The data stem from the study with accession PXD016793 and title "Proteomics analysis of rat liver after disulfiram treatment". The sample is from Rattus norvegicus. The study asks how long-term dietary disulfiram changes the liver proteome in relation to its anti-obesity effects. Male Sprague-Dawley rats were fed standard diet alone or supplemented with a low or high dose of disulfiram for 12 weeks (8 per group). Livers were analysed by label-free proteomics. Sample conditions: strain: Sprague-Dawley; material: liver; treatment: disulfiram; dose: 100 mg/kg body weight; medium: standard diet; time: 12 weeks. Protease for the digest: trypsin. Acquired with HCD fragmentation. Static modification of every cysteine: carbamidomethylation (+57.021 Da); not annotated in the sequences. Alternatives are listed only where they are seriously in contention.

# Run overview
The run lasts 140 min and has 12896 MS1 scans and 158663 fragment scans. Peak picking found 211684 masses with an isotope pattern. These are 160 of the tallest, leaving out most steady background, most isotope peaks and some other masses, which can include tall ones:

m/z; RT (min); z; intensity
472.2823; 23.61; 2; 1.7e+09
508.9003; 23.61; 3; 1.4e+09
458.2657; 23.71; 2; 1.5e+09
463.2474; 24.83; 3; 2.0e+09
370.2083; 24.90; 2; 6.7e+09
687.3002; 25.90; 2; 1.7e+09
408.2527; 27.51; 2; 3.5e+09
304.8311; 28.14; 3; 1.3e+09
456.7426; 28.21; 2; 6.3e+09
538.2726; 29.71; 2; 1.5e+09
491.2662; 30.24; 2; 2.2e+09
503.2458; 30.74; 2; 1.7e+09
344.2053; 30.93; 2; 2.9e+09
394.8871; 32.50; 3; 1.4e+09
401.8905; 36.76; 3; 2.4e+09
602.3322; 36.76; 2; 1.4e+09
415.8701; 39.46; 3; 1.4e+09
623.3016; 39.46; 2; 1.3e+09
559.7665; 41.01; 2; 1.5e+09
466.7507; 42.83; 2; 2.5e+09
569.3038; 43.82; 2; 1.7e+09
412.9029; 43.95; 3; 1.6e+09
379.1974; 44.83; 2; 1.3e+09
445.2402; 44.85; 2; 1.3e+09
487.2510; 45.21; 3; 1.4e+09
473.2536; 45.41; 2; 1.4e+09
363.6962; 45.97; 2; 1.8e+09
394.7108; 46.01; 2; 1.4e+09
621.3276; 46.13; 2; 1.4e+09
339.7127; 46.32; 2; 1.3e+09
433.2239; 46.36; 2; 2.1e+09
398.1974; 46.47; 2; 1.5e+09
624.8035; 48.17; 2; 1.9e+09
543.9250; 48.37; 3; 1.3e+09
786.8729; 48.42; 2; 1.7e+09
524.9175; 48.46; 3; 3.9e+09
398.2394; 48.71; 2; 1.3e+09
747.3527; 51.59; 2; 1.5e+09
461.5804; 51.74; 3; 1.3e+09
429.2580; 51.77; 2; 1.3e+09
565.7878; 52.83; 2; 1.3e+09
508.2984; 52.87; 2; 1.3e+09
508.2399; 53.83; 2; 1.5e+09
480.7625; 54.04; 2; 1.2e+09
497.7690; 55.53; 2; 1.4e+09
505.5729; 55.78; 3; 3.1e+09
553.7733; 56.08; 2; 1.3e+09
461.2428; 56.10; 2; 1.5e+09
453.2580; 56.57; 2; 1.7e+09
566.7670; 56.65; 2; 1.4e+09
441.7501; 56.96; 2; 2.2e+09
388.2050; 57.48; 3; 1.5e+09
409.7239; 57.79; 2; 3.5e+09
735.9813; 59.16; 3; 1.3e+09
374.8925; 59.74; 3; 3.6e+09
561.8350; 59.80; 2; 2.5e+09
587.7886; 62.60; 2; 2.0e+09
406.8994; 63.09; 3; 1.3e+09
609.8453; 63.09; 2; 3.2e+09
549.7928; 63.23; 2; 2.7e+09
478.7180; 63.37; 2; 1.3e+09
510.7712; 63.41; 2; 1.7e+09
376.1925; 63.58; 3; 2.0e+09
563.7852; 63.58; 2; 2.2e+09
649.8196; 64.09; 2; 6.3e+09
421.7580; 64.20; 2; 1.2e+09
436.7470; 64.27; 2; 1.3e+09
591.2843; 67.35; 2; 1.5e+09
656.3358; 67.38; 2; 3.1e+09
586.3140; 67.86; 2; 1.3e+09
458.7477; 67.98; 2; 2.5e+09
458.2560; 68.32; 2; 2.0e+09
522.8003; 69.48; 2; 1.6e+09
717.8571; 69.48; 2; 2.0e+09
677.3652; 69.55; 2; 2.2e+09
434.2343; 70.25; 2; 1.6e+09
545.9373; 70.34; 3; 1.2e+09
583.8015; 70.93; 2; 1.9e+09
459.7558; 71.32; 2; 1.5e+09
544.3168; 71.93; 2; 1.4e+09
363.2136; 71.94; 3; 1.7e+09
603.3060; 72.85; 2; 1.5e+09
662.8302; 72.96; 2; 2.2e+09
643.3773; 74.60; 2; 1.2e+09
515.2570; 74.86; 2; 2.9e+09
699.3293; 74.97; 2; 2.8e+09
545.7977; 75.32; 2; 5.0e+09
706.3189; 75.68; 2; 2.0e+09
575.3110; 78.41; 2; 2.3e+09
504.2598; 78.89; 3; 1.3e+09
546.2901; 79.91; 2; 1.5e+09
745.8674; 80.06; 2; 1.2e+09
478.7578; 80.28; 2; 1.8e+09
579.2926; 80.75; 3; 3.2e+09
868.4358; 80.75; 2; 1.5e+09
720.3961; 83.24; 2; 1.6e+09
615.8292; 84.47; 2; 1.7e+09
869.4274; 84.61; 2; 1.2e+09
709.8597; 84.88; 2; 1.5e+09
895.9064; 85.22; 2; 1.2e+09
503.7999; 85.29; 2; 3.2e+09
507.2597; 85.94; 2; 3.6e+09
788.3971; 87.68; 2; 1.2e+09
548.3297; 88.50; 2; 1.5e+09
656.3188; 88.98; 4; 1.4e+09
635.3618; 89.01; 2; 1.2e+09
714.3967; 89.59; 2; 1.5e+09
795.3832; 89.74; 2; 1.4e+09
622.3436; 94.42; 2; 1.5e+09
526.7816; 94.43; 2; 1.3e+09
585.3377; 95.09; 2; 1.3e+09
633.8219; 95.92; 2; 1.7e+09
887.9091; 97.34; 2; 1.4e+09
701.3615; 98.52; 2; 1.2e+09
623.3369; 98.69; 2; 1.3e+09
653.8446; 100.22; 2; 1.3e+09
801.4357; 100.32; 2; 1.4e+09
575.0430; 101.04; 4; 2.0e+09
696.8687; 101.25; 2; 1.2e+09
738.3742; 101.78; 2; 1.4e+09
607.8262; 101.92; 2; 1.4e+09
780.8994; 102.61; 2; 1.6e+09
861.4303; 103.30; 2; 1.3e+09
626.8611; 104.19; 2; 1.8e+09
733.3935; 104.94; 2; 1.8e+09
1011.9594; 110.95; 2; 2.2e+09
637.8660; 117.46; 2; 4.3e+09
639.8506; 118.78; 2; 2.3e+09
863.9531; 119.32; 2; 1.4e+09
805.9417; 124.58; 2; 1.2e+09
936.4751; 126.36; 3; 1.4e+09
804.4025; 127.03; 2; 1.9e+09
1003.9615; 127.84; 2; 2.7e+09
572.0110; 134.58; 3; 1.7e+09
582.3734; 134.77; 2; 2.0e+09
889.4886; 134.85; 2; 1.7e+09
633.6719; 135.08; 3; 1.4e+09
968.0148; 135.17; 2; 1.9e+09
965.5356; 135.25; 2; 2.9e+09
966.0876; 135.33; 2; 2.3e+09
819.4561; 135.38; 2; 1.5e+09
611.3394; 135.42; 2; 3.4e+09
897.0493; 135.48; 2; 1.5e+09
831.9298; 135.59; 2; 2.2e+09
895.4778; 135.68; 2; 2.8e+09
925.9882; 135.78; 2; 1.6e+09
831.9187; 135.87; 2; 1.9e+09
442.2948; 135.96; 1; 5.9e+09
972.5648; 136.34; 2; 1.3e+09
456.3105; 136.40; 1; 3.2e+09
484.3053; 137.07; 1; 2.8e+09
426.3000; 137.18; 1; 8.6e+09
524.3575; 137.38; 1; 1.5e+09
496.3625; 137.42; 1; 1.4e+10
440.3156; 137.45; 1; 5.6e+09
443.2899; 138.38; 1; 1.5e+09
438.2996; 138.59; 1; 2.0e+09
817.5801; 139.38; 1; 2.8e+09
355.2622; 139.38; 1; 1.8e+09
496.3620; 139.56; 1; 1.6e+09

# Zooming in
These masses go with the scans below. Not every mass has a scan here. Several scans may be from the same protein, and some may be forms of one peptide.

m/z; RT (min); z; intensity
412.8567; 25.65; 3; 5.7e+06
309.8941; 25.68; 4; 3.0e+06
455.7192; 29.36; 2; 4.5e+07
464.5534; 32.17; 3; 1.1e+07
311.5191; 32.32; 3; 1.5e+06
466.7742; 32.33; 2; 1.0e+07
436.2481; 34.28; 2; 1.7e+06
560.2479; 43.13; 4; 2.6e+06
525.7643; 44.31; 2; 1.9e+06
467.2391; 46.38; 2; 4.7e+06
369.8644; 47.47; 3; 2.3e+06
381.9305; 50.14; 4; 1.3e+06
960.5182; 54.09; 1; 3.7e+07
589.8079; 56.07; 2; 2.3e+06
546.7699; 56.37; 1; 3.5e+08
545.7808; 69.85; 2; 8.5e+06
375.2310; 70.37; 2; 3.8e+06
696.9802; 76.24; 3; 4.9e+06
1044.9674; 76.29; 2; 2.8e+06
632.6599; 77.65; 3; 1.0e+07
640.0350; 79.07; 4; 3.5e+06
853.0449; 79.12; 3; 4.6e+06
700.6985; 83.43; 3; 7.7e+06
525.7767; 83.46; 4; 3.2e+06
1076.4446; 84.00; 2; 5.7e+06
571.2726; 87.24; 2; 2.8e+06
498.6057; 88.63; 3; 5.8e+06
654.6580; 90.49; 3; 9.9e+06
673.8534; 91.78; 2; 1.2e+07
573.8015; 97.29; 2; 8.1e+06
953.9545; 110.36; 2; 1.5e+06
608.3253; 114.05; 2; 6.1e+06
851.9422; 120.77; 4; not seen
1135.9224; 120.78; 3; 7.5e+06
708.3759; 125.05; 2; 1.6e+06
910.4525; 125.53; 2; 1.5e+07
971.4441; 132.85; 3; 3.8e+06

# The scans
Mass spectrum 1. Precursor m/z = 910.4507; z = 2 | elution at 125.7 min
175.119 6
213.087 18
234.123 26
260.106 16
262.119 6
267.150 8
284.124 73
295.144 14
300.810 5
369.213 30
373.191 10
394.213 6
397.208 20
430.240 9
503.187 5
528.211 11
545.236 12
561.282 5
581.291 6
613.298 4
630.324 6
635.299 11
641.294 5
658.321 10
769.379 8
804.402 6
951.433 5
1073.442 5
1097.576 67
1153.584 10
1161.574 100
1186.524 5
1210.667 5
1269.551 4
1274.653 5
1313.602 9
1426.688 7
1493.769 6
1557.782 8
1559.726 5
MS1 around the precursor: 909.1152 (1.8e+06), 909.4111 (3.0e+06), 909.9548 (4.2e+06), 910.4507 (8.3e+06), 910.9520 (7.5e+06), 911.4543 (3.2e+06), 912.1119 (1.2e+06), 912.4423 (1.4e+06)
Best hit: FFVLCGDLVHAMPGTR
Probability: 95%
Source protein: Serine/threonine-protein phosphatase CPPED1 (Cpped1, Q66H71)
Labelled peaks:
* 175.12 = y1
* 267.15 = a2
* 295.14 = b2
* 394.21 = b3
* 430.24 = y4
* 561.28 = y5
* 630.32 = b11++
* 769.38 = y7
* 1153.58 = y11
* 1313.60 = y12
* 1426.69 = y13
Probably co-isolated: NFPDAIPLM[Oxidation]GEQALMR, 2+, precursor 909.95. Ions: b2 262.12, b5 545.24, b6 658.32, y7 804.40, y8 951.43, y10 1161.57, y11 1274.65, y14 1557.78

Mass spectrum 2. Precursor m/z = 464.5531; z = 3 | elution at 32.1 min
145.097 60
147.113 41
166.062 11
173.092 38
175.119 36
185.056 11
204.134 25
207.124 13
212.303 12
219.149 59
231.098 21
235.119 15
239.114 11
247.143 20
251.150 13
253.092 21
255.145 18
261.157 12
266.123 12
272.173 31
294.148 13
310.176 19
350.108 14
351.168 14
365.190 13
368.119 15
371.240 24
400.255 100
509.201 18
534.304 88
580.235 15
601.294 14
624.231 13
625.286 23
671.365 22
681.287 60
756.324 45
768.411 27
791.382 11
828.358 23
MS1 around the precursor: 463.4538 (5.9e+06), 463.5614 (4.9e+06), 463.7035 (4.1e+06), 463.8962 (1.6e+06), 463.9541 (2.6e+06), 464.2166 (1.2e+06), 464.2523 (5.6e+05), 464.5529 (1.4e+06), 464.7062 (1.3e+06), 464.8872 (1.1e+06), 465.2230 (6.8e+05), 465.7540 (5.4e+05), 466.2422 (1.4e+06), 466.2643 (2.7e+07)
Best hit: DDHQQPHYVPR
Probability: 99%
Source protein: Protein transport protein Sec16B (Sec16b, Q75N33)
Labelled peaks:
* 175.12 = y1
* 255.15 = y2-NH3
* 272.17 = y2
* 350.11 = b3-H2O
* 368.12 = b3
* 371.24 = y3
* 534.30 = y4
* 624.23 = b5
* 671.37 = y5
* 768.41 = y6
Probably co-isolated: VFTASCDK, 2+, precursor 464.22. Ions: y1 147.11, b2 247.14, y4 509.20, y5 580.24, y6 681.29, y7 828.36

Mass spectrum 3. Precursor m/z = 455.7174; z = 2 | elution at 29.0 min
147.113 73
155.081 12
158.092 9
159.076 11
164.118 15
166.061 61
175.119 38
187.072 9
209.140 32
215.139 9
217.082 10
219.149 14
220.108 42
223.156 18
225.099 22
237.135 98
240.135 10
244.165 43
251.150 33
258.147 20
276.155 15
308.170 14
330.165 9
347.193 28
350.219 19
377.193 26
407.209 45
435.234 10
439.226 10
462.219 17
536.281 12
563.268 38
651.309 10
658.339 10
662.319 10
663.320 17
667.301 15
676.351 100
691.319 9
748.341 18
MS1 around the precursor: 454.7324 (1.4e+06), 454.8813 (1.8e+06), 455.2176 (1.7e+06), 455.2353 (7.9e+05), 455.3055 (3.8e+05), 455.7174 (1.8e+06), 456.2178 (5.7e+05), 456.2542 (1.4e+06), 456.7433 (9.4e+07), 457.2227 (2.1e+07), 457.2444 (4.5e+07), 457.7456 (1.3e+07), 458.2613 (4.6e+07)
Best hit: GTTDTPYR
Probability: 90%
Source protein: Protein transport protein Sec16B (Sec16b, Q75N33)
Labelled peaks:
* 158.09 = y1-NH3
* 159.08 = b2
* 175.12 = y1
* 435.23 = y3
* 536.28 = y4
* 651.31 = y5

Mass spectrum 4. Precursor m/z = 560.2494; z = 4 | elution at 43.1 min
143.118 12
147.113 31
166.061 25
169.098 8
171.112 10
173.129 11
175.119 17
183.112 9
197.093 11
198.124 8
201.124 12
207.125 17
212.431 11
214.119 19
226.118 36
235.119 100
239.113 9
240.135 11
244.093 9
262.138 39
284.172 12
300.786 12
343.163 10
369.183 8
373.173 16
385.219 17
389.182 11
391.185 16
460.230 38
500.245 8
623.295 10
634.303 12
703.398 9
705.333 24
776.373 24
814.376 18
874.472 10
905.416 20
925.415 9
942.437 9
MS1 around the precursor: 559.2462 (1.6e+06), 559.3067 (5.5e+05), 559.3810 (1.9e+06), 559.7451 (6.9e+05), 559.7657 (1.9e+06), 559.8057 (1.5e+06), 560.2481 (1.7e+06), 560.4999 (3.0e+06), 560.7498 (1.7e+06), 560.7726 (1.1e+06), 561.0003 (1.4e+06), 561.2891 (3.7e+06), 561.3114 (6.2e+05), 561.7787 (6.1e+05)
Best hit: PHPQYSGDNYHQWQDTHK
Probability: 99%
Source protein: Protein transport protein Sec16B (Sec16b, Q75N33)
Labelled peaks:
* 147.11 = y1
* 207.13 = a2
* 235.12 = b2
* 284.17 = y2
* 385.22 = y3
* 389.18 = int. PQY
* 460.23 = b4
* 500.25 = y4
* 623.30 = b5
* 814.38 = y6
* 925.42 = y7-NH3
* 942.44 = y7

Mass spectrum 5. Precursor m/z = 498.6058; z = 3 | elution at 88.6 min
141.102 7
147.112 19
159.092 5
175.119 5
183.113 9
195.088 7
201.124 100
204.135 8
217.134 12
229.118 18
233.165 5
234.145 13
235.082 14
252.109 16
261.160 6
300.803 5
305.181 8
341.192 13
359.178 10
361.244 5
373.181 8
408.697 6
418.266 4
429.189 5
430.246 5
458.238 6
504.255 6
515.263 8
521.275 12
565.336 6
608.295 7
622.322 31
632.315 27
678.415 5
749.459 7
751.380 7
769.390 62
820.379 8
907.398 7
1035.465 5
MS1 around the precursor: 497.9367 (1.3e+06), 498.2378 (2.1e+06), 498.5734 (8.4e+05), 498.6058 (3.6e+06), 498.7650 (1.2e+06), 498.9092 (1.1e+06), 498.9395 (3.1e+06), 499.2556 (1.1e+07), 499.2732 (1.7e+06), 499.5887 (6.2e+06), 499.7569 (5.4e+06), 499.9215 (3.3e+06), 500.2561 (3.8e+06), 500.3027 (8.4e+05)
Best hit: NHLWGHALFLASK
Probability: 99%
Source protein: Protein transport protein Sec16B (Sec16b, Q75N33)
Labelled peaks:
* 147.11 = y1
* 159.09 = W immonium
* 195.09 = int. GH
* 201.12 = y4-NH3++
* 233.17 = int. LF-CO
* 234.15 = y2
* 235.08 = b2-NH3
* 252.11 = b2
* 261.16 = int. LF
* 305.18 = y3
* 373.18 = b6++
* 408.70 = b7++
* 418.27 = y4
* 565.34 = y5
* 608.30 = b5
* 622.32 = b11-NH3++
* 678.42 = y6
* 749.46 = y7

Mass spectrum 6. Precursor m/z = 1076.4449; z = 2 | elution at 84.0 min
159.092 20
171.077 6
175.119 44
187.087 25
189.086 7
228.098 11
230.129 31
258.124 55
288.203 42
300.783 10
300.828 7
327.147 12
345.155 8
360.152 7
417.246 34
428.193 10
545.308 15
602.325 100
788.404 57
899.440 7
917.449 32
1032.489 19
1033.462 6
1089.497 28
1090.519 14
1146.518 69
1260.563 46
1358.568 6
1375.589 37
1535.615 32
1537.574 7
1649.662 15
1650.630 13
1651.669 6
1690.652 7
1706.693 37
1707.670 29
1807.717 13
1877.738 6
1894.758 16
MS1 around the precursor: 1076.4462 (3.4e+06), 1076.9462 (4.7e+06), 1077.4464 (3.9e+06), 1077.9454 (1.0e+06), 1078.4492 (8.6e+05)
Best hit: AWSTGNCDNGGDEWGQEIR
Probability: 99%
Source protein: Serine/threonine-protein phosphatase CPPED1 (Cpped1, Q66H71)
Labelled peaks:
* 159.09 = W immonium
* 171.08 = int. ST-H2O
* 175.12 = y1
* 189.09 = int. ST
* 230.13 = a2
* 258.12 = b2
* 288.20 = y2
* 327.15 = b3-H2O
* 345.16 = b3
* 360.15 = int. STGN
* 417.25 = y3
* 428.19 = b4-H2O
* 545.31 = y4
* 602.33 = y5
* 788.40 = y6
* 899.44 = y7-H2O
* 917.45 = y7
* 1032.49 = y8
* 1089.50 = y9
* 1146.52 = y10
* 1260.56 = y11
* 1358.57 = y12-NH3
* 1375.59 = y12
* 1535.62 = y13
* 1649.66 = y14
* 1706.69 = y15
* 1807.72 = y16
* 1877.74 = y17-NH3
* 1894.76 = y17

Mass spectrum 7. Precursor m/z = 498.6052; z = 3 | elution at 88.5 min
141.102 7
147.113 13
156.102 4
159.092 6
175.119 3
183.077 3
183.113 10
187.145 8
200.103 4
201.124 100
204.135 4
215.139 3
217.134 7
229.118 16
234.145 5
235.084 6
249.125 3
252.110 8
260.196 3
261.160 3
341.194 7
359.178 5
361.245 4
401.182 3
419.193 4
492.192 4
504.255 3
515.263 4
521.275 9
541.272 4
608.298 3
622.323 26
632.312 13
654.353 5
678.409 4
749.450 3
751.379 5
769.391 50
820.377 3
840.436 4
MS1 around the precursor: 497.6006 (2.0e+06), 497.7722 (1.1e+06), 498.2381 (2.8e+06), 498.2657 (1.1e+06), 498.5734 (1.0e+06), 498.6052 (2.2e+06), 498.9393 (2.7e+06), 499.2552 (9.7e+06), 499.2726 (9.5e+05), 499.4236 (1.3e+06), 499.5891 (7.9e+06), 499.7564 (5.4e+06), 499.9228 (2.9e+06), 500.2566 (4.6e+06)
The same precursor as scan 5 and at about the same time. The peaks in common include that scan's b2, b5, y1, y2, y6 and y7.
Best hit: NHLWGHALFLASK
Probability: 99%
Source protein: Protein transport protein Sec16B (Sec16b, Q75N33)
Labelled peaks:
* 147.11 = y1
* 159.09 = W immonium
* 201.12 = y4-NH3++
* 234.15 = y2
* 235.08 = b2-NH3
* 252.11 = b2
* 261.16 = int. LF
* 608.30 = b5
* 622.32 = b11-NH3++
* 678.41 = y6
* 749.45 = y7

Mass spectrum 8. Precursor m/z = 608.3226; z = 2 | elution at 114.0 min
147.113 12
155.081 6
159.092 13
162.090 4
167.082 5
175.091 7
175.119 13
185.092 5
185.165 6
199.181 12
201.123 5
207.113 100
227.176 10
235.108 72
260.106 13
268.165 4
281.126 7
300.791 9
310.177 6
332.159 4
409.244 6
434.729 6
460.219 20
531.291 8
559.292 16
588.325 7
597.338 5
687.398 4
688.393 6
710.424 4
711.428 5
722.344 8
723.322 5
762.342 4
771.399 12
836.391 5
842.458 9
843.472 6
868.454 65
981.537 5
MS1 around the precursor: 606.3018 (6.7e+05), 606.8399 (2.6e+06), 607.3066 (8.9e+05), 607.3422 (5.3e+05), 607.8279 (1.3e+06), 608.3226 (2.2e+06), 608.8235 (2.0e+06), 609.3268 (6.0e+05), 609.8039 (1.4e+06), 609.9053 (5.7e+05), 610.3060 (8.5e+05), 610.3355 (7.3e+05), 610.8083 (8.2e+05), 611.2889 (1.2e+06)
Best hit: SFIPSFQVYK
Probability: 99%
Source protein: Protein transport protein Sec16B (Sec16b, Q75N33)
Labelled peaks:
* 147.11 = y1
* 167.08 = int. PS-H2O
* 185.09 = int. PS
* 207.11 = a2
* 235.11 = b2
* 310.18 = y2
* 332.16 = int. PSF
* 409.24 = y3
* 434.73 = y7++
* 460.22 = int. PSFQ
* 771.40 = y6
* 868.45 = y7
* 981.54 = y8

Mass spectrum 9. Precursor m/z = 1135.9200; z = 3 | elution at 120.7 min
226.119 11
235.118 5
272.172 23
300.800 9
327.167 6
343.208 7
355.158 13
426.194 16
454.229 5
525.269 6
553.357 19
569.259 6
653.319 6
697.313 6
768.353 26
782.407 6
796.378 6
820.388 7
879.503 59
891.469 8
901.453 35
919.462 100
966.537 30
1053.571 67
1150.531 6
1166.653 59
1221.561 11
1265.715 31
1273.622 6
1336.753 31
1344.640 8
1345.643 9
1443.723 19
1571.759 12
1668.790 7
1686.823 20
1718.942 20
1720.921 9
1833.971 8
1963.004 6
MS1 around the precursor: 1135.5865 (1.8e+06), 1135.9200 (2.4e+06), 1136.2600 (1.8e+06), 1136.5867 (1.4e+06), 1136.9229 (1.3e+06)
Best hit: HPALGENTVPQEAVQDPDGLAVISSPQTPLAPR selected as M+1
Probability: 99%
Source protein: Protein transport protein Sec16B (Sec16b, Q75N33)
Labelled peaks:
* 226.12 = int. PQ
* 235.12 = b2
* 272.17 = y2
* 327.17 = int. PQT
* 343.21 = y3
* 355.16 = int. PQE
* 454.23 = int. VPQE
* 525.27 = int. PQEAV
* 820.39 = b8
* 879.50 = y8
* 891.47 = a9
* 901.45 = b9-H2O
* 919.46 = b9
* 966.54 = y9
* 1053.57 = y10
* 1166.65 = y11
* 1265.72 = y12
* 1273.62 = b12
* 1336.75 = y13
* 1344.64 = b13
* 1345.64 = b13 isotope
* 1443.72 = b14
* 1571.76 = b15
* 1668.79 = b16-H2O
* 1686.82 = b16
* 1718.94 = y17
* 1833.97 = y18

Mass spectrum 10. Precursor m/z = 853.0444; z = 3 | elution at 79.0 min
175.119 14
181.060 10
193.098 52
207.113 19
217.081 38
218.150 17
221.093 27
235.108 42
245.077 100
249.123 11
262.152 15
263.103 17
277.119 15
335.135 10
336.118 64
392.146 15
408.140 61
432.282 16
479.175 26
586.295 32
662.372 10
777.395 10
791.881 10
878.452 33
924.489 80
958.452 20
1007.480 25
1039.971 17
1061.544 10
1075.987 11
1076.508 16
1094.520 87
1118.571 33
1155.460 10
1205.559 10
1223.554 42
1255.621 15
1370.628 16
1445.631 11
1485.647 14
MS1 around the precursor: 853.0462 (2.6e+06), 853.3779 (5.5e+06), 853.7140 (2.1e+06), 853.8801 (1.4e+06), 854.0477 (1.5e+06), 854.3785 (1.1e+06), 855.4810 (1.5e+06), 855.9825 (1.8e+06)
Best hit: DEYAYGNYYYHGHPQLPQGER
Probability: 99%
Source protein: Protein transport protein Sec16B (Sec16b, Q75N33)
Labelled peaks:
* 175.12 = y1
* 193.10 = int. YG-CO
* 207.11 = int. YA-CO
* 217.08 = a2
* 221.09 = int. YG
* 235.11 = int. YA
* 245.08 = b2
* 335.14 = int. YGN
* 408.14 = b3
* 479.18 = b4
* 586.30 = y5
* 924.49 = y8
* 958.45 = y16++
* 1039.97 = y17++
* 1061.54 = y9
* 1118.57 = y10
* 1255.62 = y11

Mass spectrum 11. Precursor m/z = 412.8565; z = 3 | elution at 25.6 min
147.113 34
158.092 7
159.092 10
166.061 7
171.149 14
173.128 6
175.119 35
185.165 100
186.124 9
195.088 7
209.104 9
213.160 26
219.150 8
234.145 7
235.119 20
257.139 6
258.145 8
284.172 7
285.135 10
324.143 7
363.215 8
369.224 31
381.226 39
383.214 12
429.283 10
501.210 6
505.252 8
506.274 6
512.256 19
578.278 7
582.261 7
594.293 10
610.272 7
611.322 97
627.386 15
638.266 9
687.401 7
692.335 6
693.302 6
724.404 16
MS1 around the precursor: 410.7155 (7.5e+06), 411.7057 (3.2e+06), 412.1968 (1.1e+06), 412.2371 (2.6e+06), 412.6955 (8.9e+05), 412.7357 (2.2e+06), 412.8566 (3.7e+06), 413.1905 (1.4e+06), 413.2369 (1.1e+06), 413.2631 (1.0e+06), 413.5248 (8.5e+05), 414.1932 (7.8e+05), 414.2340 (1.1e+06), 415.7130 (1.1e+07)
Best hit: HFSEHHWEK
Probability: 90%
Source protein: Protein transport protein Sec16B (Sec16b, Q75N33)
Labelled peaks:
* 147.11 = y1
* 159.09 = W immonium
* 257.14 = a2
* 258.15 = y2-H2O
* 285.14 = b2
* 501.21 = b4
* 582.26 = y4-NH3
* 610.27 = a5
* 638.27 = b5

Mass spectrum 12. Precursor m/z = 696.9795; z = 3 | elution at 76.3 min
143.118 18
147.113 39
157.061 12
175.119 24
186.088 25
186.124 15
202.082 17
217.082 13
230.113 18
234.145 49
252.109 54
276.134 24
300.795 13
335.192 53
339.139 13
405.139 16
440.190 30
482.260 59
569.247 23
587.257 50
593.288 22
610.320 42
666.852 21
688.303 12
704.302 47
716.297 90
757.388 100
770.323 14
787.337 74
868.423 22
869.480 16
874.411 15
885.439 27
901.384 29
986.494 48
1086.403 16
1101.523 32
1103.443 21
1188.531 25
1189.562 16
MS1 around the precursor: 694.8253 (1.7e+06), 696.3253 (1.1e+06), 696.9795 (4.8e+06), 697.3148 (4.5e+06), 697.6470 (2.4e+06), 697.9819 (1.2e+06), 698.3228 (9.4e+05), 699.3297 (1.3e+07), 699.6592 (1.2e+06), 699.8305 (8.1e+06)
Best hit: HNSTFEANSDTQFQFTSK
Probability: 99%
Source protein: Protein transport protein Sec16B (Sec16b, Q75N33)
Labelled peaks:
* 147.11 = y1
* 186.09 = int. AN
* 202.08 = int. NS
* 217.08 = int. DT
* 230.11 = int. TQ
* 234.15 = y2
* 252.11 = b2
* 276.13 = int. QF
* 335.19 = y3
* 339.14 = b3
* 440.19 = b4
* 482.26 = y4
* 569.25 = b5-H2O
* 587.26 = b5
* 593.29 = y5-NH3
* 610.32 = y5
* 688.30 = a6
* 716.30 = b6
* 757.39 = y6
* 787.34 = b7
* 868.42 = y7-NH3
* 885.44 = y7
* 901.38 = b8
* 986.49 = y8
* 1086.40 = b10-NH3
* 1101.52 = y9
* 1103.44 = b10

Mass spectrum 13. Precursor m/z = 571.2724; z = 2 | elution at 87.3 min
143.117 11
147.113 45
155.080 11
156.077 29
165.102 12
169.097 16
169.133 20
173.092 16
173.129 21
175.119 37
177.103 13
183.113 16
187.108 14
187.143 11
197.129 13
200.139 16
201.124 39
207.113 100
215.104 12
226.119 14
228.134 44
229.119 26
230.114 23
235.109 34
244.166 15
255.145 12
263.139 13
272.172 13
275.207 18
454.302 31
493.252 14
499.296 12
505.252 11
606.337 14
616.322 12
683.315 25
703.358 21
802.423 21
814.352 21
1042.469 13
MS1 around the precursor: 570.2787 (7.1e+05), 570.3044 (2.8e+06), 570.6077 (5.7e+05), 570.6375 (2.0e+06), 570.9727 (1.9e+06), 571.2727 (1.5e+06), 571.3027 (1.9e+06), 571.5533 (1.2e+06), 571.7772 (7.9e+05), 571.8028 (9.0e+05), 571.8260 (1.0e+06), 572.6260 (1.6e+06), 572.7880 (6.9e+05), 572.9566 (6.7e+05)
Best hit: VDIMTFCQK
Probability: 99%
Source protein: Protein transport protein Sec16B (Sec16b, Q75N33)
Labelled peaks:
* 147.11 = y1
* 187.11 = a2
* 215.10 = b2
* 683.32 = y5
* 814.35 = y6
* 1042.47 = y8

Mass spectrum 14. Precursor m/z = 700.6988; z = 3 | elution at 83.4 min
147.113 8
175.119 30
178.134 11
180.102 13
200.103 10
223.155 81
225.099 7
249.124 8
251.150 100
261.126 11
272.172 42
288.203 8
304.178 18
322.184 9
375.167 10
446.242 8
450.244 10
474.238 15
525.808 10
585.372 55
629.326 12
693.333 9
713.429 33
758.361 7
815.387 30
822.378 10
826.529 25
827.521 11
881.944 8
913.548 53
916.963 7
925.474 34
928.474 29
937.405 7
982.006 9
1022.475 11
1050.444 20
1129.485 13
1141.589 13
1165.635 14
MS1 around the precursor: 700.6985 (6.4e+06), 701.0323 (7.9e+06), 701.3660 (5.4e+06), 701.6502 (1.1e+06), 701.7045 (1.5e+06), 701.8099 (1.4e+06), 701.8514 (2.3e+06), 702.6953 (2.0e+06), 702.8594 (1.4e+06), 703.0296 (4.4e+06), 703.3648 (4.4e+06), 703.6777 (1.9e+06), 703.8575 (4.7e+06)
Best hit: HLAQAGDELDHSIQPTLVR
Probability: 99%
Source protein: BH3-interacting domain death agonist (Bid, Q9JLT6)
Labelled peaks:
* 175.12 = y1
* 200.10 = int. AQ
* 223.16 = a2
* 225.10 = int. HS
* 251.15 = b2
* 304.18 = b3-H2O
* 322.18 = b3
* 450.24 = b4
* 525.81 = y9++
* 585.37 = y5
* 693.33 = b7
* 713.43 = y6
* 758.36 = b14++
* 822.38 = b8
* 826.53 = y7
* 913.55 = y8
* 916.96 = y17-NH3++
* 925.47 = y17++
* 982.01 = y18++
* 1165.64 = y10

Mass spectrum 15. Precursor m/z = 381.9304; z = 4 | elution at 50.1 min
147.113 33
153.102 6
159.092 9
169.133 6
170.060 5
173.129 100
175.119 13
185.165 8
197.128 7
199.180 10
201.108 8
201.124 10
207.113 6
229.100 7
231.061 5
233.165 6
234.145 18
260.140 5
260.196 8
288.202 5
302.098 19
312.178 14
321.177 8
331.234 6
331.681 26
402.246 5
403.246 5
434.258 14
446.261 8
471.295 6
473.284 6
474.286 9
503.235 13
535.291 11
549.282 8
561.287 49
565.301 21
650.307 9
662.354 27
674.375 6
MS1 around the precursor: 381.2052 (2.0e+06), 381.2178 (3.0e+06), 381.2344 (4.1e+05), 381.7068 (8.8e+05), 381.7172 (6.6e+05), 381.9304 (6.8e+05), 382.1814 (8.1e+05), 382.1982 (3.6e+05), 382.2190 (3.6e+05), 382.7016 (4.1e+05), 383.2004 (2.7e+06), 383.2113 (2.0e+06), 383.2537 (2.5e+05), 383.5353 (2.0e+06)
Best hit: QGSPYIWHEDHR
Probability: 60%
Could also be: none of these (40%)
Source protein: Protein transport protein Sec16B (Sec16b, Q75N33), if the peptide is right
Labelled peaks:
* 159.09 = W immonium
* 175.12 = y1
* 312.18 = y2

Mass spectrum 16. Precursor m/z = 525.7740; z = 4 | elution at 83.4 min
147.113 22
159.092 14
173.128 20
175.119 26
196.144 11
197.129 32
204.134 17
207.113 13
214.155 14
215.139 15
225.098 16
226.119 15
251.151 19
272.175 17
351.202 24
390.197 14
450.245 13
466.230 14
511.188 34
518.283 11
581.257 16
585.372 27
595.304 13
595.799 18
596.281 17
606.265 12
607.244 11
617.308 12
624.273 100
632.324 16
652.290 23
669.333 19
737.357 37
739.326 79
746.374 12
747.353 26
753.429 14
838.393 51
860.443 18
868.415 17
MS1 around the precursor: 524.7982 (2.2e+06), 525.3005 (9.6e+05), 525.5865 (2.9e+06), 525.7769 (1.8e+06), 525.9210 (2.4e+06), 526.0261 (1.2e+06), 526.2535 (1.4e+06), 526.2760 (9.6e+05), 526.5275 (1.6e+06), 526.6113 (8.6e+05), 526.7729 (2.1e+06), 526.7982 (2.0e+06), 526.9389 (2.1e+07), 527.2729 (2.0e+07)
Same neutral mass as scan 14, in a different charge state and at about the same time. The peaks in common include that scan's b2, b4, y1 and y5.
Best hit: HLAQAGDELDHSIQPTLVR
Probability: 60%
Could also be: none of these (40%)
Source protein: BH3-interacting domain death agonist (Bid, Q9JLT6), if the peptide is right
Labelled peaks:
* 175.12 = y1
* 251.15 = b2
* 450.25 = b4
* 585.37 = y5
Probably co-isolated: SHDGNLLVSADDFGK, 3+, precursor 525.59. Ions: y1 147.11, y2 204.13, b2 225.10, y3 351.20, y4 466.23, b5 511.19, y5 581.26, b6 624.27, y6 652.29, b7 737.36, y7 739.33, y8 838.39

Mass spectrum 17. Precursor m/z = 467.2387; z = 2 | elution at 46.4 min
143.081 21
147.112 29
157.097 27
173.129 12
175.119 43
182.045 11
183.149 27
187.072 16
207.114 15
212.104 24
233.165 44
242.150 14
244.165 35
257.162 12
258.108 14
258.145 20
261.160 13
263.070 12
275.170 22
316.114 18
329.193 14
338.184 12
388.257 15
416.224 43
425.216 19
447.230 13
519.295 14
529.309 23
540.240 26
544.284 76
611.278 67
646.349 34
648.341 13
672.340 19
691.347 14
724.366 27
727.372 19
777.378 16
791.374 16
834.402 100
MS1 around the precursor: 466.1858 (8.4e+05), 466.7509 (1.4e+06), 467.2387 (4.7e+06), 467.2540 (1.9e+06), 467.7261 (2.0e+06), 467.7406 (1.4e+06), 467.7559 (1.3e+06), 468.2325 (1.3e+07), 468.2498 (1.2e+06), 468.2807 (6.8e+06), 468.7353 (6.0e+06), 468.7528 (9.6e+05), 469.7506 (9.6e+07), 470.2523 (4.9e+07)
Best hit: VGEEMLQK
Probability: 99%
Source protein: Protein transport protein Sec16B (Sec16b, Q75N33)
Labelled peaks:
* 147.11 = y1
* 157.10 = b2
* 257.16 = y2-H2O
* 258.15 = a3
* 275.17 = y2
* 316.11 = int. GEE
* 388.26 = y3
* 519.30 = y4
* 648.34 = y5
* 777.38 = y6
* 834.40 = y7
Probably co-isolated: AADM[Oxidation]LSGPR, 2+, precursor 467.23. Ions: b2 143.08, y1 175.12, b3 258.11, y3 329.19, y4 416.22, y5 529.31, y7 791.37

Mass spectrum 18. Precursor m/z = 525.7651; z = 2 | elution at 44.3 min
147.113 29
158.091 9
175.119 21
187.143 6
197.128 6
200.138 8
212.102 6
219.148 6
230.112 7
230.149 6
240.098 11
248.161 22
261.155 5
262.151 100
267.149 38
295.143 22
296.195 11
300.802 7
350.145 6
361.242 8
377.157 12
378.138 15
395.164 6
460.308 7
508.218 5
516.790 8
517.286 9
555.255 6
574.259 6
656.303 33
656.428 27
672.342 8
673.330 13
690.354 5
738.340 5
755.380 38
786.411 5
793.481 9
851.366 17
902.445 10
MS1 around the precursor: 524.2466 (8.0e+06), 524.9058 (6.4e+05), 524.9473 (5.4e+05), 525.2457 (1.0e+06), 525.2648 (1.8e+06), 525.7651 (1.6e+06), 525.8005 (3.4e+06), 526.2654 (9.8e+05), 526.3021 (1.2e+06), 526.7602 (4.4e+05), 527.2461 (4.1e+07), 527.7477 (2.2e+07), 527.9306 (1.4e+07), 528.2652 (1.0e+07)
Best hit: FFVTNHER selected as M+1
Probability: 99%
Source protein: Mannose-binding protein A (Mbl1, P19999)
Labelled peaks:
* 158.09 = y1-NH3
* 175.12 = y1
* 267.15 = a2
* 295.14 = b2
* 555.26 = y4
* 656.30 = y5
* 738.34 = y6-NH3
* 755.38 = y6
* 902.45 = y7

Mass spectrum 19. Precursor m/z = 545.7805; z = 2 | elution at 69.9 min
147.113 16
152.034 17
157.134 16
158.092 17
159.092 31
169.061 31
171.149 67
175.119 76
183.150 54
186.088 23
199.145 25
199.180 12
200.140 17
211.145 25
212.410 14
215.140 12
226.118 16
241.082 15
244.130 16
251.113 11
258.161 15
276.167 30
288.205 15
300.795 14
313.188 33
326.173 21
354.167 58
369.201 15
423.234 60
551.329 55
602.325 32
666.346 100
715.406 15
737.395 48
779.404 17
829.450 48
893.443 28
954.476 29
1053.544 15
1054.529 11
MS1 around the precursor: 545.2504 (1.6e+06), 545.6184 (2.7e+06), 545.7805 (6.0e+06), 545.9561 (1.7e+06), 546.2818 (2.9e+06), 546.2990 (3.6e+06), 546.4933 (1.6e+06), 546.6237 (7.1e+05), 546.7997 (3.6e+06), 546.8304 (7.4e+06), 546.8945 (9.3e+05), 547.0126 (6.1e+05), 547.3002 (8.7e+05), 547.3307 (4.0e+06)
Best hit: [Gln->pyro-Glu]-QELADKFTR
Probability: 99%
Source protein: Serine/threonine-protein phosphatase CPPED1 (Cpped1, Q66H71)
Labelled peaks:
* 158.09 = y1-NH3
* 175.12 = y1
* 241.08 = b2
* 244.13 = int. DK
* 258.16 = y2-H2O
* 276.17 = y2
* 326.17 = a3
* 354.17 = b3
* 369.20 = y6++
* 423.23 = y3
* 551.33 = y4
* 737.40 = y6

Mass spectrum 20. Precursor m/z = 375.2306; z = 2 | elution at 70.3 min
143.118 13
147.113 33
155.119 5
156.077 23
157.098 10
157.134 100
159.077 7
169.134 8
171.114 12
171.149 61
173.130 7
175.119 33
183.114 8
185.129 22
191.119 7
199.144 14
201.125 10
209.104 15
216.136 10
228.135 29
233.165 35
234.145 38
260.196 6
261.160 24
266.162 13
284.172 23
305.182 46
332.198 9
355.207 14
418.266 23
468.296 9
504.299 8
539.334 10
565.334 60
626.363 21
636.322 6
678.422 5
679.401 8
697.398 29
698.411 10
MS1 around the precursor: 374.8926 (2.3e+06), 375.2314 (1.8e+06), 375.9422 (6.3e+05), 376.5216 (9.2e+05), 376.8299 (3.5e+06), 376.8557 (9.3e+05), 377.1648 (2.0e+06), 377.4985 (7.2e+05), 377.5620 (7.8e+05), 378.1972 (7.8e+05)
Relative to scan 7, the neutral mass is about 744.35 Da lighter. Shared peaks include that scan's y1, y2 and y6.
Best hit: ALFLASK
Probability: 98%
Source protein: Protein transport protein Sec16B (Sec16b, Q75N33) (or a close relative)
Labelled peaks:
* 147.11 = y1
* 157.13 = a2
* 159.08 = int. AS
* 185.13 = b2
* 201.13 = y4-NH3++
* 216.14 = y2-H2O
* 233.17 = int. LF-CO
* 234.15 = y2
* 261.16 = int. LF
* 305.18 = y3
* 332.20 = b3
* 418.27 = y4
* 565.33 = y5
* 678.42 = y6

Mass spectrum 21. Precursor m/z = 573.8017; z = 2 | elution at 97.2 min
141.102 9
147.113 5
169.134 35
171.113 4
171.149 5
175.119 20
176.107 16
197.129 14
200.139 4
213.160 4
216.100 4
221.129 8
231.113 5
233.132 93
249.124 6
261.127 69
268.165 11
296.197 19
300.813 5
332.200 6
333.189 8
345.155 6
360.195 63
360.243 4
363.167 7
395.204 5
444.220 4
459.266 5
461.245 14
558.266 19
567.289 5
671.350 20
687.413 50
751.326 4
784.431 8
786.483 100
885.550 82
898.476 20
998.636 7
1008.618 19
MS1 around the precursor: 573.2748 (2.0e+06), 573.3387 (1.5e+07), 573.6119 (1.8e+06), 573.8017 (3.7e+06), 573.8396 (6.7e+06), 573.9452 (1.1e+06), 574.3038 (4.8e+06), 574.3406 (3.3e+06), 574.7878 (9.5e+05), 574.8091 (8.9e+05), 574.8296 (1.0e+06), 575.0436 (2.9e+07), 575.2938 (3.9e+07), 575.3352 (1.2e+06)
Best hit: FTNLLYYGR
Probability: 99%
Source protein: Protein transport protein Sec16B (Sec16b, Q75N33)
Labelled peaks:
* 175.12 = y1
* 221.13 = a2
* 231.11 = b2-H2O
* 249.12 = b2
* 345.16 = b3-H2O
* 363.17 = b3
* 395.20 = y3
* 558.27 = y4
* 671.35 = y5
* 784.43 = y6
* 898.48 = y7
Probably co-isolated: M[Oxidation]LVVLLQGTR, 2+, precursor 573.34. Ions: b2 261.13, y3 333.19, b3 360.20, b4 459.27, y4 461.25, y6 687.41, y7 786.48, y8 885.55, y9 998.64

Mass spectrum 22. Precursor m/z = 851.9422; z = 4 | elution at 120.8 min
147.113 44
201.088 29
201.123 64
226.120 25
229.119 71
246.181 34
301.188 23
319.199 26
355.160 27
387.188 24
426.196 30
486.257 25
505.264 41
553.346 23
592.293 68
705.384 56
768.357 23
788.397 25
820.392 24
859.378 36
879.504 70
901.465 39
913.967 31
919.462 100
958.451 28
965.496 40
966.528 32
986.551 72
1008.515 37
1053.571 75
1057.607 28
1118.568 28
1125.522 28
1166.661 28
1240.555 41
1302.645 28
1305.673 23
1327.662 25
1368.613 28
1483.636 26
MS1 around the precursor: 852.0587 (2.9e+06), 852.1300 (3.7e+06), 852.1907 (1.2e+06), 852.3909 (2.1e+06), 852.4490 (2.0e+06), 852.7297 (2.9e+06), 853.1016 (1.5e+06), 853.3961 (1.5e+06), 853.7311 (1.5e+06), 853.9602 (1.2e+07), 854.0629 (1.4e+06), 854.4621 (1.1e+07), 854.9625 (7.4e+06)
Best hit: HPALGENTVPQEAVQDPDGLAVISSPQTPLAPR
Probability: 60%
Could also be: none of these (40%)
Source protein: Protein transport protein Sec16B (Sec16b, Q75N33), if the peptide is right
Labelled peaks:
* 355.16 = int. PQE
* 426.20 = int. PQEA
* 553.35 = y5
* 820.39 = b8
* 879.50 = y8
* 901.47 = b9-H2O
* 919.46 = b9
* 966.53 = y9
* 1053.57 = y10
* 1166.66 = y11
Probably co-isolated: AETSDVANAVLDGADCIM[Oxidation]LSGETAK, 3+, precursor 852.06. Ions: y1 147.11, b2 201.09, y3 319.20, y5 505.26, y6 592.29, b9 859.38, b10 958.45, y9 965.50, y10 1125.52, y11 1240.56, y13 1368.61, y14 1483.64

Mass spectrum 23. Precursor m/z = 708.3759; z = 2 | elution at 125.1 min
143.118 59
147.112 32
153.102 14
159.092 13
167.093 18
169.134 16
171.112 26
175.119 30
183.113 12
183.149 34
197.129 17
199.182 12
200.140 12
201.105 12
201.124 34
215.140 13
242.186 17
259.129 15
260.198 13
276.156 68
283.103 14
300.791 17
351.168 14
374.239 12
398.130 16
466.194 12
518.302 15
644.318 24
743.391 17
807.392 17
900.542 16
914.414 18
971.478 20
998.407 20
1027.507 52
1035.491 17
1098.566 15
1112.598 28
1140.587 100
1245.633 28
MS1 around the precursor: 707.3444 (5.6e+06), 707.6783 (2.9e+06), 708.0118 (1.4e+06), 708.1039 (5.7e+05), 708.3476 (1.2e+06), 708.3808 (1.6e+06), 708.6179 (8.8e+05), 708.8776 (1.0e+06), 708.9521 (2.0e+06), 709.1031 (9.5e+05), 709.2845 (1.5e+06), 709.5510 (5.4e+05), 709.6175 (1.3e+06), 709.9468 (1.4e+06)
Best hit: GLDDDLRELLKE
Probability: 90%
Source protein: Serine/threonine-protein phosphatase CPPED1 (Cpped1, Q66H71)
Labelled peaks:
* 143.12 = a2
* 153.10 = b2-H2O
* 171.11 = b2
* 242.19 = int. LK
* 259.13 = y2-NH3
* 276.16 = y2
* 900.54 = y7
* 914.41 = b8
* 1027.51 = b9
* 1112.60 = y9-H2O
* 1140.59 = b10
* 1245.63 = y10

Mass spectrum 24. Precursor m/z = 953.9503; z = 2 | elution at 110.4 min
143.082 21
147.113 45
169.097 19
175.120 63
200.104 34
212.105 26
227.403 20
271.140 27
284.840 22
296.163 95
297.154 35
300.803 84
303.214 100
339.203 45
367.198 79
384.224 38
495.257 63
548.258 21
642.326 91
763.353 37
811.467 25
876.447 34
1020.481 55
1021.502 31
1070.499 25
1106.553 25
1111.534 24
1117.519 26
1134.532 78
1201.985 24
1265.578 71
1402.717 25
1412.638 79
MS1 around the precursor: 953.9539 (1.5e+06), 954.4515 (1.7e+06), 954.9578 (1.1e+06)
Best hit: [Gln->pyro-Glu]-QLAAQFMNGSLSEEDKR
Probability: 99%
Source protein: BH3-interacting domain death agonist (Bid, Q9JLT6)
Labelled peaks:
* 143.08 = int. AA
* 175.12 = y1
* 200.10 = int. AQ
* 271.14 = int. AAQ
* 296.16 = b3
* 303.21 = y2
* 339.20 = a4
* 367.20 = b4
* 384.22 = int. LAAQ
* 495.26 = b5
* 642.33 = b6
* 763.35 = y6
* 876.45 = y7
* 1020.48 = y9
* 1117.52 = y10-NH3
* 1134.53 = y10
* 1265.58 = y11
* 1412.64 = y12

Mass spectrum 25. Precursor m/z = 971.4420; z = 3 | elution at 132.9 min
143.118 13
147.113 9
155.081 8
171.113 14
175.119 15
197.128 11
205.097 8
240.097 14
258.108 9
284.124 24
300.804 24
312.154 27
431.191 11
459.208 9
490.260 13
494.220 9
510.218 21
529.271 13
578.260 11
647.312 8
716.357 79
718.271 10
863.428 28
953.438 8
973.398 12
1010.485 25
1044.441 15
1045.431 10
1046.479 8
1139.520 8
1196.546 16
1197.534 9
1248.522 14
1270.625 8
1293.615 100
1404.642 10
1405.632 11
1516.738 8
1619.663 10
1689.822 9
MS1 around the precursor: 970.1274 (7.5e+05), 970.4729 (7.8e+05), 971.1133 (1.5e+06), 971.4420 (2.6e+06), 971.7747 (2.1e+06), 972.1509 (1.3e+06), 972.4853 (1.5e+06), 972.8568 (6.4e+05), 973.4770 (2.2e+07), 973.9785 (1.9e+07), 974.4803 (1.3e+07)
Best hit: NPYNDNPASAFGLEQPGEFFPESGAQK selected as M+1
Probability: 80%
Could also be: NPYNDNPASAFGLEQ[Deamidated]PGEFFPESGAQK (10%)
Source protein: Protein transport protein Sec16B (Sec16b, Q75N33)
Labelled peaks, assuming the first:
* 143.12 = int. GL-CO
* 147.11 = y1
* 155.08 = int. PG
* 171.11 = int. GL
* 205.10 = int. FG
* 240.10 = int. EQ-H2O
* 258.11 = int. EQ
* 284.12 = int. PGE
* 431.19 = int. PGEF
* 490.26 = y5
* 578.26 = int. PGEFF
* 647.31 = y12++
* 716.36 = y7
* 718.27 = b6
* 863.43 = y8
* 973.40 = b9
* 1010.49 = y9
* 1044.44 = b10
* 1139.52 = y10
* 1196.55 = y11
* 1248.52 = b12
* 1293.62 = y12
* 1404.64 = y13-NH3

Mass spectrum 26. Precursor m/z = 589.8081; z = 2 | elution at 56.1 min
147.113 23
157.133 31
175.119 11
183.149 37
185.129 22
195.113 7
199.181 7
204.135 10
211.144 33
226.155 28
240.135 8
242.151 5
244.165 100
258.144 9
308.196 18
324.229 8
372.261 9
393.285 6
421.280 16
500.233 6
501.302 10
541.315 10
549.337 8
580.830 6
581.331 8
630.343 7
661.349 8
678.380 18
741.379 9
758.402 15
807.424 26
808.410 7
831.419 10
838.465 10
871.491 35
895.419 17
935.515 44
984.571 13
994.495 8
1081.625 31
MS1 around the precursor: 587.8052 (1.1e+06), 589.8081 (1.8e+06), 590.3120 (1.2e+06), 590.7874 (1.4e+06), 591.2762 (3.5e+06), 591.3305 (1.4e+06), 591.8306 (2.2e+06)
Best hit: AIVSM[Oxidation]GDTLAGK
Probability: 90%
Source protein: Protein transport protein Sec16B (Sec16b, Q75N33)
Labelled peaks:
* 147.11 = y1
* 157.13 = a2
* 185.13 = b2
* 204.14 = y2
* 258.14 = y3-NH3
* 661.35 = y7
* 831.42 = y9-CH4SO
* 895.42 = y9
* 994.50 = y10

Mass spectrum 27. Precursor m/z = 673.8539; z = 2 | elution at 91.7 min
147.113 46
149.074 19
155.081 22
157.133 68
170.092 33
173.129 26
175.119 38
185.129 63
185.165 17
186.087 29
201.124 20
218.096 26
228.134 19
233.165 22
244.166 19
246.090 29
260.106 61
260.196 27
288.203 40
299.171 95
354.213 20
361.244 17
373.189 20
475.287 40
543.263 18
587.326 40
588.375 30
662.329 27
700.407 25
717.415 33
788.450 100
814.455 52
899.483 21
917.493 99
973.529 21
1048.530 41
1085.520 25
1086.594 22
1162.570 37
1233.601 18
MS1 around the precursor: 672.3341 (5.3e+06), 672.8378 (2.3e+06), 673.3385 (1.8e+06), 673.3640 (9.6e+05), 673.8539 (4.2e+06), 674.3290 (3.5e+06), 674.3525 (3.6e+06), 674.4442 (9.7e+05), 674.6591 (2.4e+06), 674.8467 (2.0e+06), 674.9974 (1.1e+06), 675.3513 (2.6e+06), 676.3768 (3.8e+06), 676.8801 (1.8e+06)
Best hit: LANMEAEINTLK
Probability: 99%
Source protein: Mannose-binding protein A (Mbl1, P19999)
Labelled peaks:
* 147.11 = y1
* 157.13 = a2
* 185.13 = b2
* 186.09 = int. AN
* 218.10 = int. NM-CO
* 228.13 = int. IN
* 246.09 = int. NM
* 260.20 = y2
* 299.17 = b3
* 361.24 = y3
* 475.29 = y4
* 588.38 = y5
* 717.42 = y6
* 788.45 = y7
* 899.48 = y8-H2O
* 917.49 = y8
* 1048.53 = y9
* 1162.57 = y10

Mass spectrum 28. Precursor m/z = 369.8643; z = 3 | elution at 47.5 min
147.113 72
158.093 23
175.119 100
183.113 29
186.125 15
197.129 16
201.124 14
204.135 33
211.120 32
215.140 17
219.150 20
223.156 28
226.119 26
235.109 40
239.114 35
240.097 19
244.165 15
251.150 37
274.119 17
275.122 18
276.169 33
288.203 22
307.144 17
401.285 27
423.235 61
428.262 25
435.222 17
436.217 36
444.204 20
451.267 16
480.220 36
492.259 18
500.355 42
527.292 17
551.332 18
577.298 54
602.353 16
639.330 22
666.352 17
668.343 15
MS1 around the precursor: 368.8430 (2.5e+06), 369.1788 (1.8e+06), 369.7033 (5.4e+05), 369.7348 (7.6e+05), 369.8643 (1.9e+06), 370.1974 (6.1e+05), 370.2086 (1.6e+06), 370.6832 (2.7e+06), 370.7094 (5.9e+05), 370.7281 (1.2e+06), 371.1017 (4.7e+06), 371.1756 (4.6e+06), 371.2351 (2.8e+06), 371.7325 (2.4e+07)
Against scan 19, the neutral mass is about 17.02 Da heavier. Recurring here: that scan's y1, y2, y3 and y4.
Best hit: QELADKFTR
Probability: 99%
Source protein: Serine/threonine-protein phosphatase CPPED1 (Cpped1, Q66H71)
Labelled peaks:
* 158.09 = y1-NH3
* 175.12 = y1
* 240.10 = b2-H2O
* 276.17 = y2
* 423.24 = y3
* 551.33 = y4
* 666.35 = y5

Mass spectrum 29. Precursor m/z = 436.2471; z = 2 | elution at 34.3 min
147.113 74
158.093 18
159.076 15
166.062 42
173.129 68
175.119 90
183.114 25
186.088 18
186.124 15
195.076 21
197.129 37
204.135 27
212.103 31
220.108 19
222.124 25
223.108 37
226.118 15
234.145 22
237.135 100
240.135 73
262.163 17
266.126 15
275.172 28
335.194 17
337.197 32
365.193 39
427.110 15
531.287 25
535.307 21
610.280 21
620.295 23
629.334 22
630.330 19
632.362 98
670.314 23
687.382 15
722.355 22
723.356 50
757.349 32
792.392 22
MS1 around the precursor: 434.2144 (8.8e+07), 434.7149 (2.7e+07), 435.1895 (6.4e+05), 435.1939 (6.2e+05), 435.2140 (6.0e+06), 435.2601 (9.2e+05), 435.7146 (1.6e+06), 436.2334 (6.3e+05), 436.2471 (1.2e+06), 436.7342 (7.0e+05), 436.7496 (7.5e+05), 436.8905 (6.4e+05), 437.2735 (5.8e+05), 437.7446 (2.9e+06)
Best hit: [Gln->pyro-Glu]-QKPSLTSK
Probability: 98%
Source protein: Protein transport protein Sec16B (Sec16b, Q75N33)
Labelled peaks:
* 147.11 = y1
* 222.12 = b2-H2O
* 223.11 = b2-NH3
* 234.15 = y2
* 240.14 = b2
* 335.19 = y3
* 535.31 = y5
* 632.36 = y6

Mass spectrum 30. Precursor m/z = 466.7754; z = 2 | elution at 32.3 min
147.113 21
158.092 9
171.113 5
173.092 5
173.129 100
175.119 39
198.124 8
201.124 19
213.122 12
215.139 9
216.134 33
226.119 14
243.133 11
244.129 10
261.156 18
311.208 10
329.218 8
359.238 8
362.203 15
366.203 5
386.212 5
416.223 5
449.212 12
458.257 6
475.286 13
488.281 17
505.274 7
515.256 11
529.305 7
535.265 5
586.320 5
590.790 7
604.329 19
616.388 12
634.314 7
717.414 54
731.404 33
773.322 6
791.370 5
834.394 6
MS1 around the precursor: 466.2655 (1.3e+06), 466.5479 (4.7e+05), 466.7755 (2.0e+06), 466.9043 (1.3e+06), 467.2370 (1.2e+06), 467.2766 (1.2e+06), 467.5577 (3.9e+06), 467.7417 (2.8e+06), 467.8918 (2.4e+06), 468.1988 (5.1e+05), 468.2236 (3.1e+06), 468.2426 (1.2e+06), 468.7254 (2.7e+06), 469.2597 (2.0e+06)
Best hit: SKLELTNK
Probability: 99%
Source protein: Mannose-binding protein A (Mbl1, P19999)
Labelled peaks:
* 147.11 = y1
* 198.12 = b2-H2O
* 216.13 = b2
* 244.13 = y2-NH3
* 261.16 = y2
* 311.21 = b3-H2O
* 329.22 = b3
* 362.20 = y3
* 458.26 = b4
* 475.29 = y4
* 586.32 = y5-H2O
* 604.33 = y5
* 717.41 = y6

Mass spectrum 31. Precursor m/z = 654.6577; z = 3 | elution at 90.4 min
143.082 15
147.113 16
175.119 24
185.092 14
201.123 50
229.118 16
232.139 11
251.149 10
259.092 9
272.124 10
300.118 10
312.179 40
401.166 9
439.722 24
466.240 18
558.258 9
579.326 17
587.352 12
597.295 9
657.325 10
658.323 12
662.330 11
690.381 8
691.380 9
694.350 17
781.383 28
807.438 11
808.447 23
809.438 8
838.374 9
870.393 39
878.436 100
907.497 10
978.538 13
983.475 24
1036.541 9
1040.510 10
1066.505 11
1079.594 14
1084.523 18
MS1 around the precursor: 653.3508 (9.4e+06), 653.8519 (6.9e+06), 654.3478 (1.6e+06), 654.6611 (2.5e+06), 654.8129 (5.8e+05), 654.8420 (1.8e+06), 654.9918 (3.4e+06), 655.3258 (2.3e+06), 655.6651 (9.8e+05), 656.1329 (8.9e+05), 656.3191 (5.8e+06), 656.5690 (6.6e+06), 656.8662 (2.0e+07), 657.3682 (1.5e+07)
Best hit: TGDLRDPDLTPSDIYGAR
Probability: 99%
Source protein: Protein transport protein Sec16B (Sec16b, Q75N33)
Labelled peaks:
* 175.12 = y1
* 185.09 = int. PS
* 201.12 = int. DL-CO
* 229.12 = int. DL
* 300.12 = int. PSD
* 401.17 = int. TPSD
* 439.72 = y8++
* 466.24 = y4
* 579.33 = y5
* 694.35 = y6
* 781.38 = y7
* 870.39 = b8
* 878.44 = y8
* 983.48 = b9
* 1066.51 = b10-H2O
* 1084.52 = b10

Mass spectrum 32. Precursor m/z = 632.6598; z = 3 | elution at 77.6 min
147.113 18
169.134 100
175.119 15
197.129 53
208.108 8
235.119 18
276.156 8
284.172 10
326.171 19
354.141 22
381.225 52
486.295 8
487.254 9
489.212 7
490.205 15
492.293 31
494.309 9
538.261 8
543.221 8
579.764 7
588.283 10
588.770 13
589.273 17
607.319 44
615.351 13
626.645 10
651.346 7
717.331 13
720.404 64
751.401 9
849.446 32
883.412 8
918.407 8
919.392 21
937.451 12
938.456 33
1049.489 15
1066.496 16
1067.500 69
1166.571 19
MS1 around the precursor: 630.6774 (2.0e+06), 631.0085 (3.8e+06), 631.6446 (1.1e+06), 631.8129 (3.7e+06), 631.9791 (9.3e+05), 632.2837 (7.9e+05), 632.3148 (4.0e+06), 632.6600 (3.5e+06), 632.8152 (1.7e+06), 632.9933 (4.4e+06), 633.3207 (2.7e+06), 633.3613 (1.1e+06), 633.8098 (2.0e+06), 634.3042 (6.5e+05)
Best hit: TDHLALVGSNHSQEFLK
Probability: 90%
Source protein: Protein transport protein Sec16B (Sec16b, Q75N33)
Labelled peaks:
* 147.11 = y1
* 354.14 = b3
* 538.26 = b5
* 651.35 = b6
* 751.40 = y6

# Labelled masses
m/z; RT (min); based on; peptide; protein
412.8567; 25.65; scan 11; HFSEHHWEK; Sec16b
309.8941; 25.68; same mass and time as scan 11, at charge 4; HFSEHHWEK; Sec16b
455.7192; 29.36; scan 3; GTTDTPYR; Sec16b
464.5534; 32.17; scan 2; DDHQQPHYVPR; Sec16b
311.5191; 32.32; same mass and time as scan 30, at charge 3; SKLELTNK; Mbl1
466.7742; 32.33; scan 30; SKLELTNK; Mbl1
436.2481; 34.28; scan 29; [Gln->pyro-Glu]-QKPSLTSK; Sec16b
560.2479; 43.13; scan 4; PHPQYSGDNYHQWQDTHK; Sec16b
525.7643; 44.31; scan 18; FFVTNHER selected as M+1; Mbl1
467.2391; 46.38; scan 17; VGEEMLQK; Sec16b
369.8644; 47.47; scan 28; QELADKFTR; Cpped1
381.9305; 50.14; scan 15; QGSPYIWHEDHR (uncertain); Sec16b, if the peptide is right
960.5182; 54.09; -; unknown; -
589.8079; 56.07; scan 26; AIVSM[Oxidation]GDTLAGK; Sec16b
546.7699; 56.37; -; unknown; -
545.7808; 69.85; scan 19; [Gln->pyro-Glu]-QELADKFTR; Cpped1
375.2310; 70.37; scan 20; ALFLASK; Sec16b (or a close relative)
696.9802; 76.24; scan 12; HNSTFEANSDTQFQFTSK; Sec16b
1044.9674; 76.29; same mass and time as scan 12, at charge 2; HNSTFEANSDTQFQFTSK; Sec16b
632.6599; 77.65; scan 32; TDHLALVGSNHSQEFLK; Sec16b
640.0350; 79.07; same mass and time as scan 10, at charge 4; DEYAYGNYYYHGHPQLPQGER; Sec16b
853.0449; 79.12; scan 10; DEYAYGNYYYHGHPQLPQGER; Sec16b
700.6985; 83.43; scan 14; HLAQAGDELDHSIQPTLVR; Bid
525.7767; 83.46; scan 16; HLAQAGDELDHSIQPTLVR (uncertain); Bid, if the peptide is right
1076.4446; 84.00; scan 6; AWSTGNCDNGGDEWGQEIR; Cpped1
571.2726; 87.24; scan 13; VDIMTFCQK; Sec16b
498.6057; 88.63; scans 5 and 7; NHLWGHALFLASK; Sec16b
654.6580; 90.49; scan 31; TGDLRDPDLTPSDIYGAR; Sec16b
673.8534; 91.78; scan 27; LANMEAEINTLK; Mbl1
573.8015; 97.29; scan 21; FTNLLYYGR; Sec16b
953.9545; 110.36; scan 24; [Gln->pyro-Glu]-QLAAQFMNGSLSEEDKR; Bid
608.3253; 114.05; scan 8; SFIPSFQVYK; Sec16b
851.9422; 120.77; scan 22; HPALGENTVPQEAVQDPDGLAVISSPQTPLAPR (uncertain); Sec16b, if the peptide is right
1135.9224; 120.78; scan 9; HPALGENTVPQEAVQDPDGLAVISSPQTPLAPR selected as M+1; Sec16b
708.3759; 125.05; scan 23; GLDDDLRELLKE; Cpped1
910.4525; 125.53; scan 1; FFVLCGDLVHAMPGTR; Cpped1
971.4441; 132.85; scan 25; NPYNDNPASAFGLEQPGEFFPESGAQK selected as M+1 (uncertain); Sec16b

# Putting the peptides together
- Scans 1, 6, 19, 23 and 28: 4 peptides of Serine/threonine-protein phosphatase CPPED1 (Cpped1, Q66H71). These scans cover residues 48-66, 84-99, 228-236 and 301-312 of its 312 residues.
- Scans 2, 3, 4, 5, 7, 8, 9, 10, 11, 12, 13, 17, 20, 21, 25, 26, 29, 31 and 32: 18 peptides of Protein transport protein Sec16B (Sec16b, Q75N33). These scans cover residues 32-49, 59-69, 111-131, 150-211, 331-339, 437-445, 456-468, 538-549, 573-589, 613-622, 708-733 and 821-861 of its 1057 residues. 1 of the peptides could also come from a close relative. Scans 15 and 22 may belong here too.
- Scans 14 and 24: 2 peptides of BH3-interacting domain death agonist (Bid, Q9JLT6). These scans cover residues 90-125 of its 196 residues. Scan 16 may belong here too.
- Scans 18, 27 and 30: 3 peptides of Mannose-binding protein A (Mbl1, P19999). These scans cover residues 95-114 and 128-135 of its 238 residues.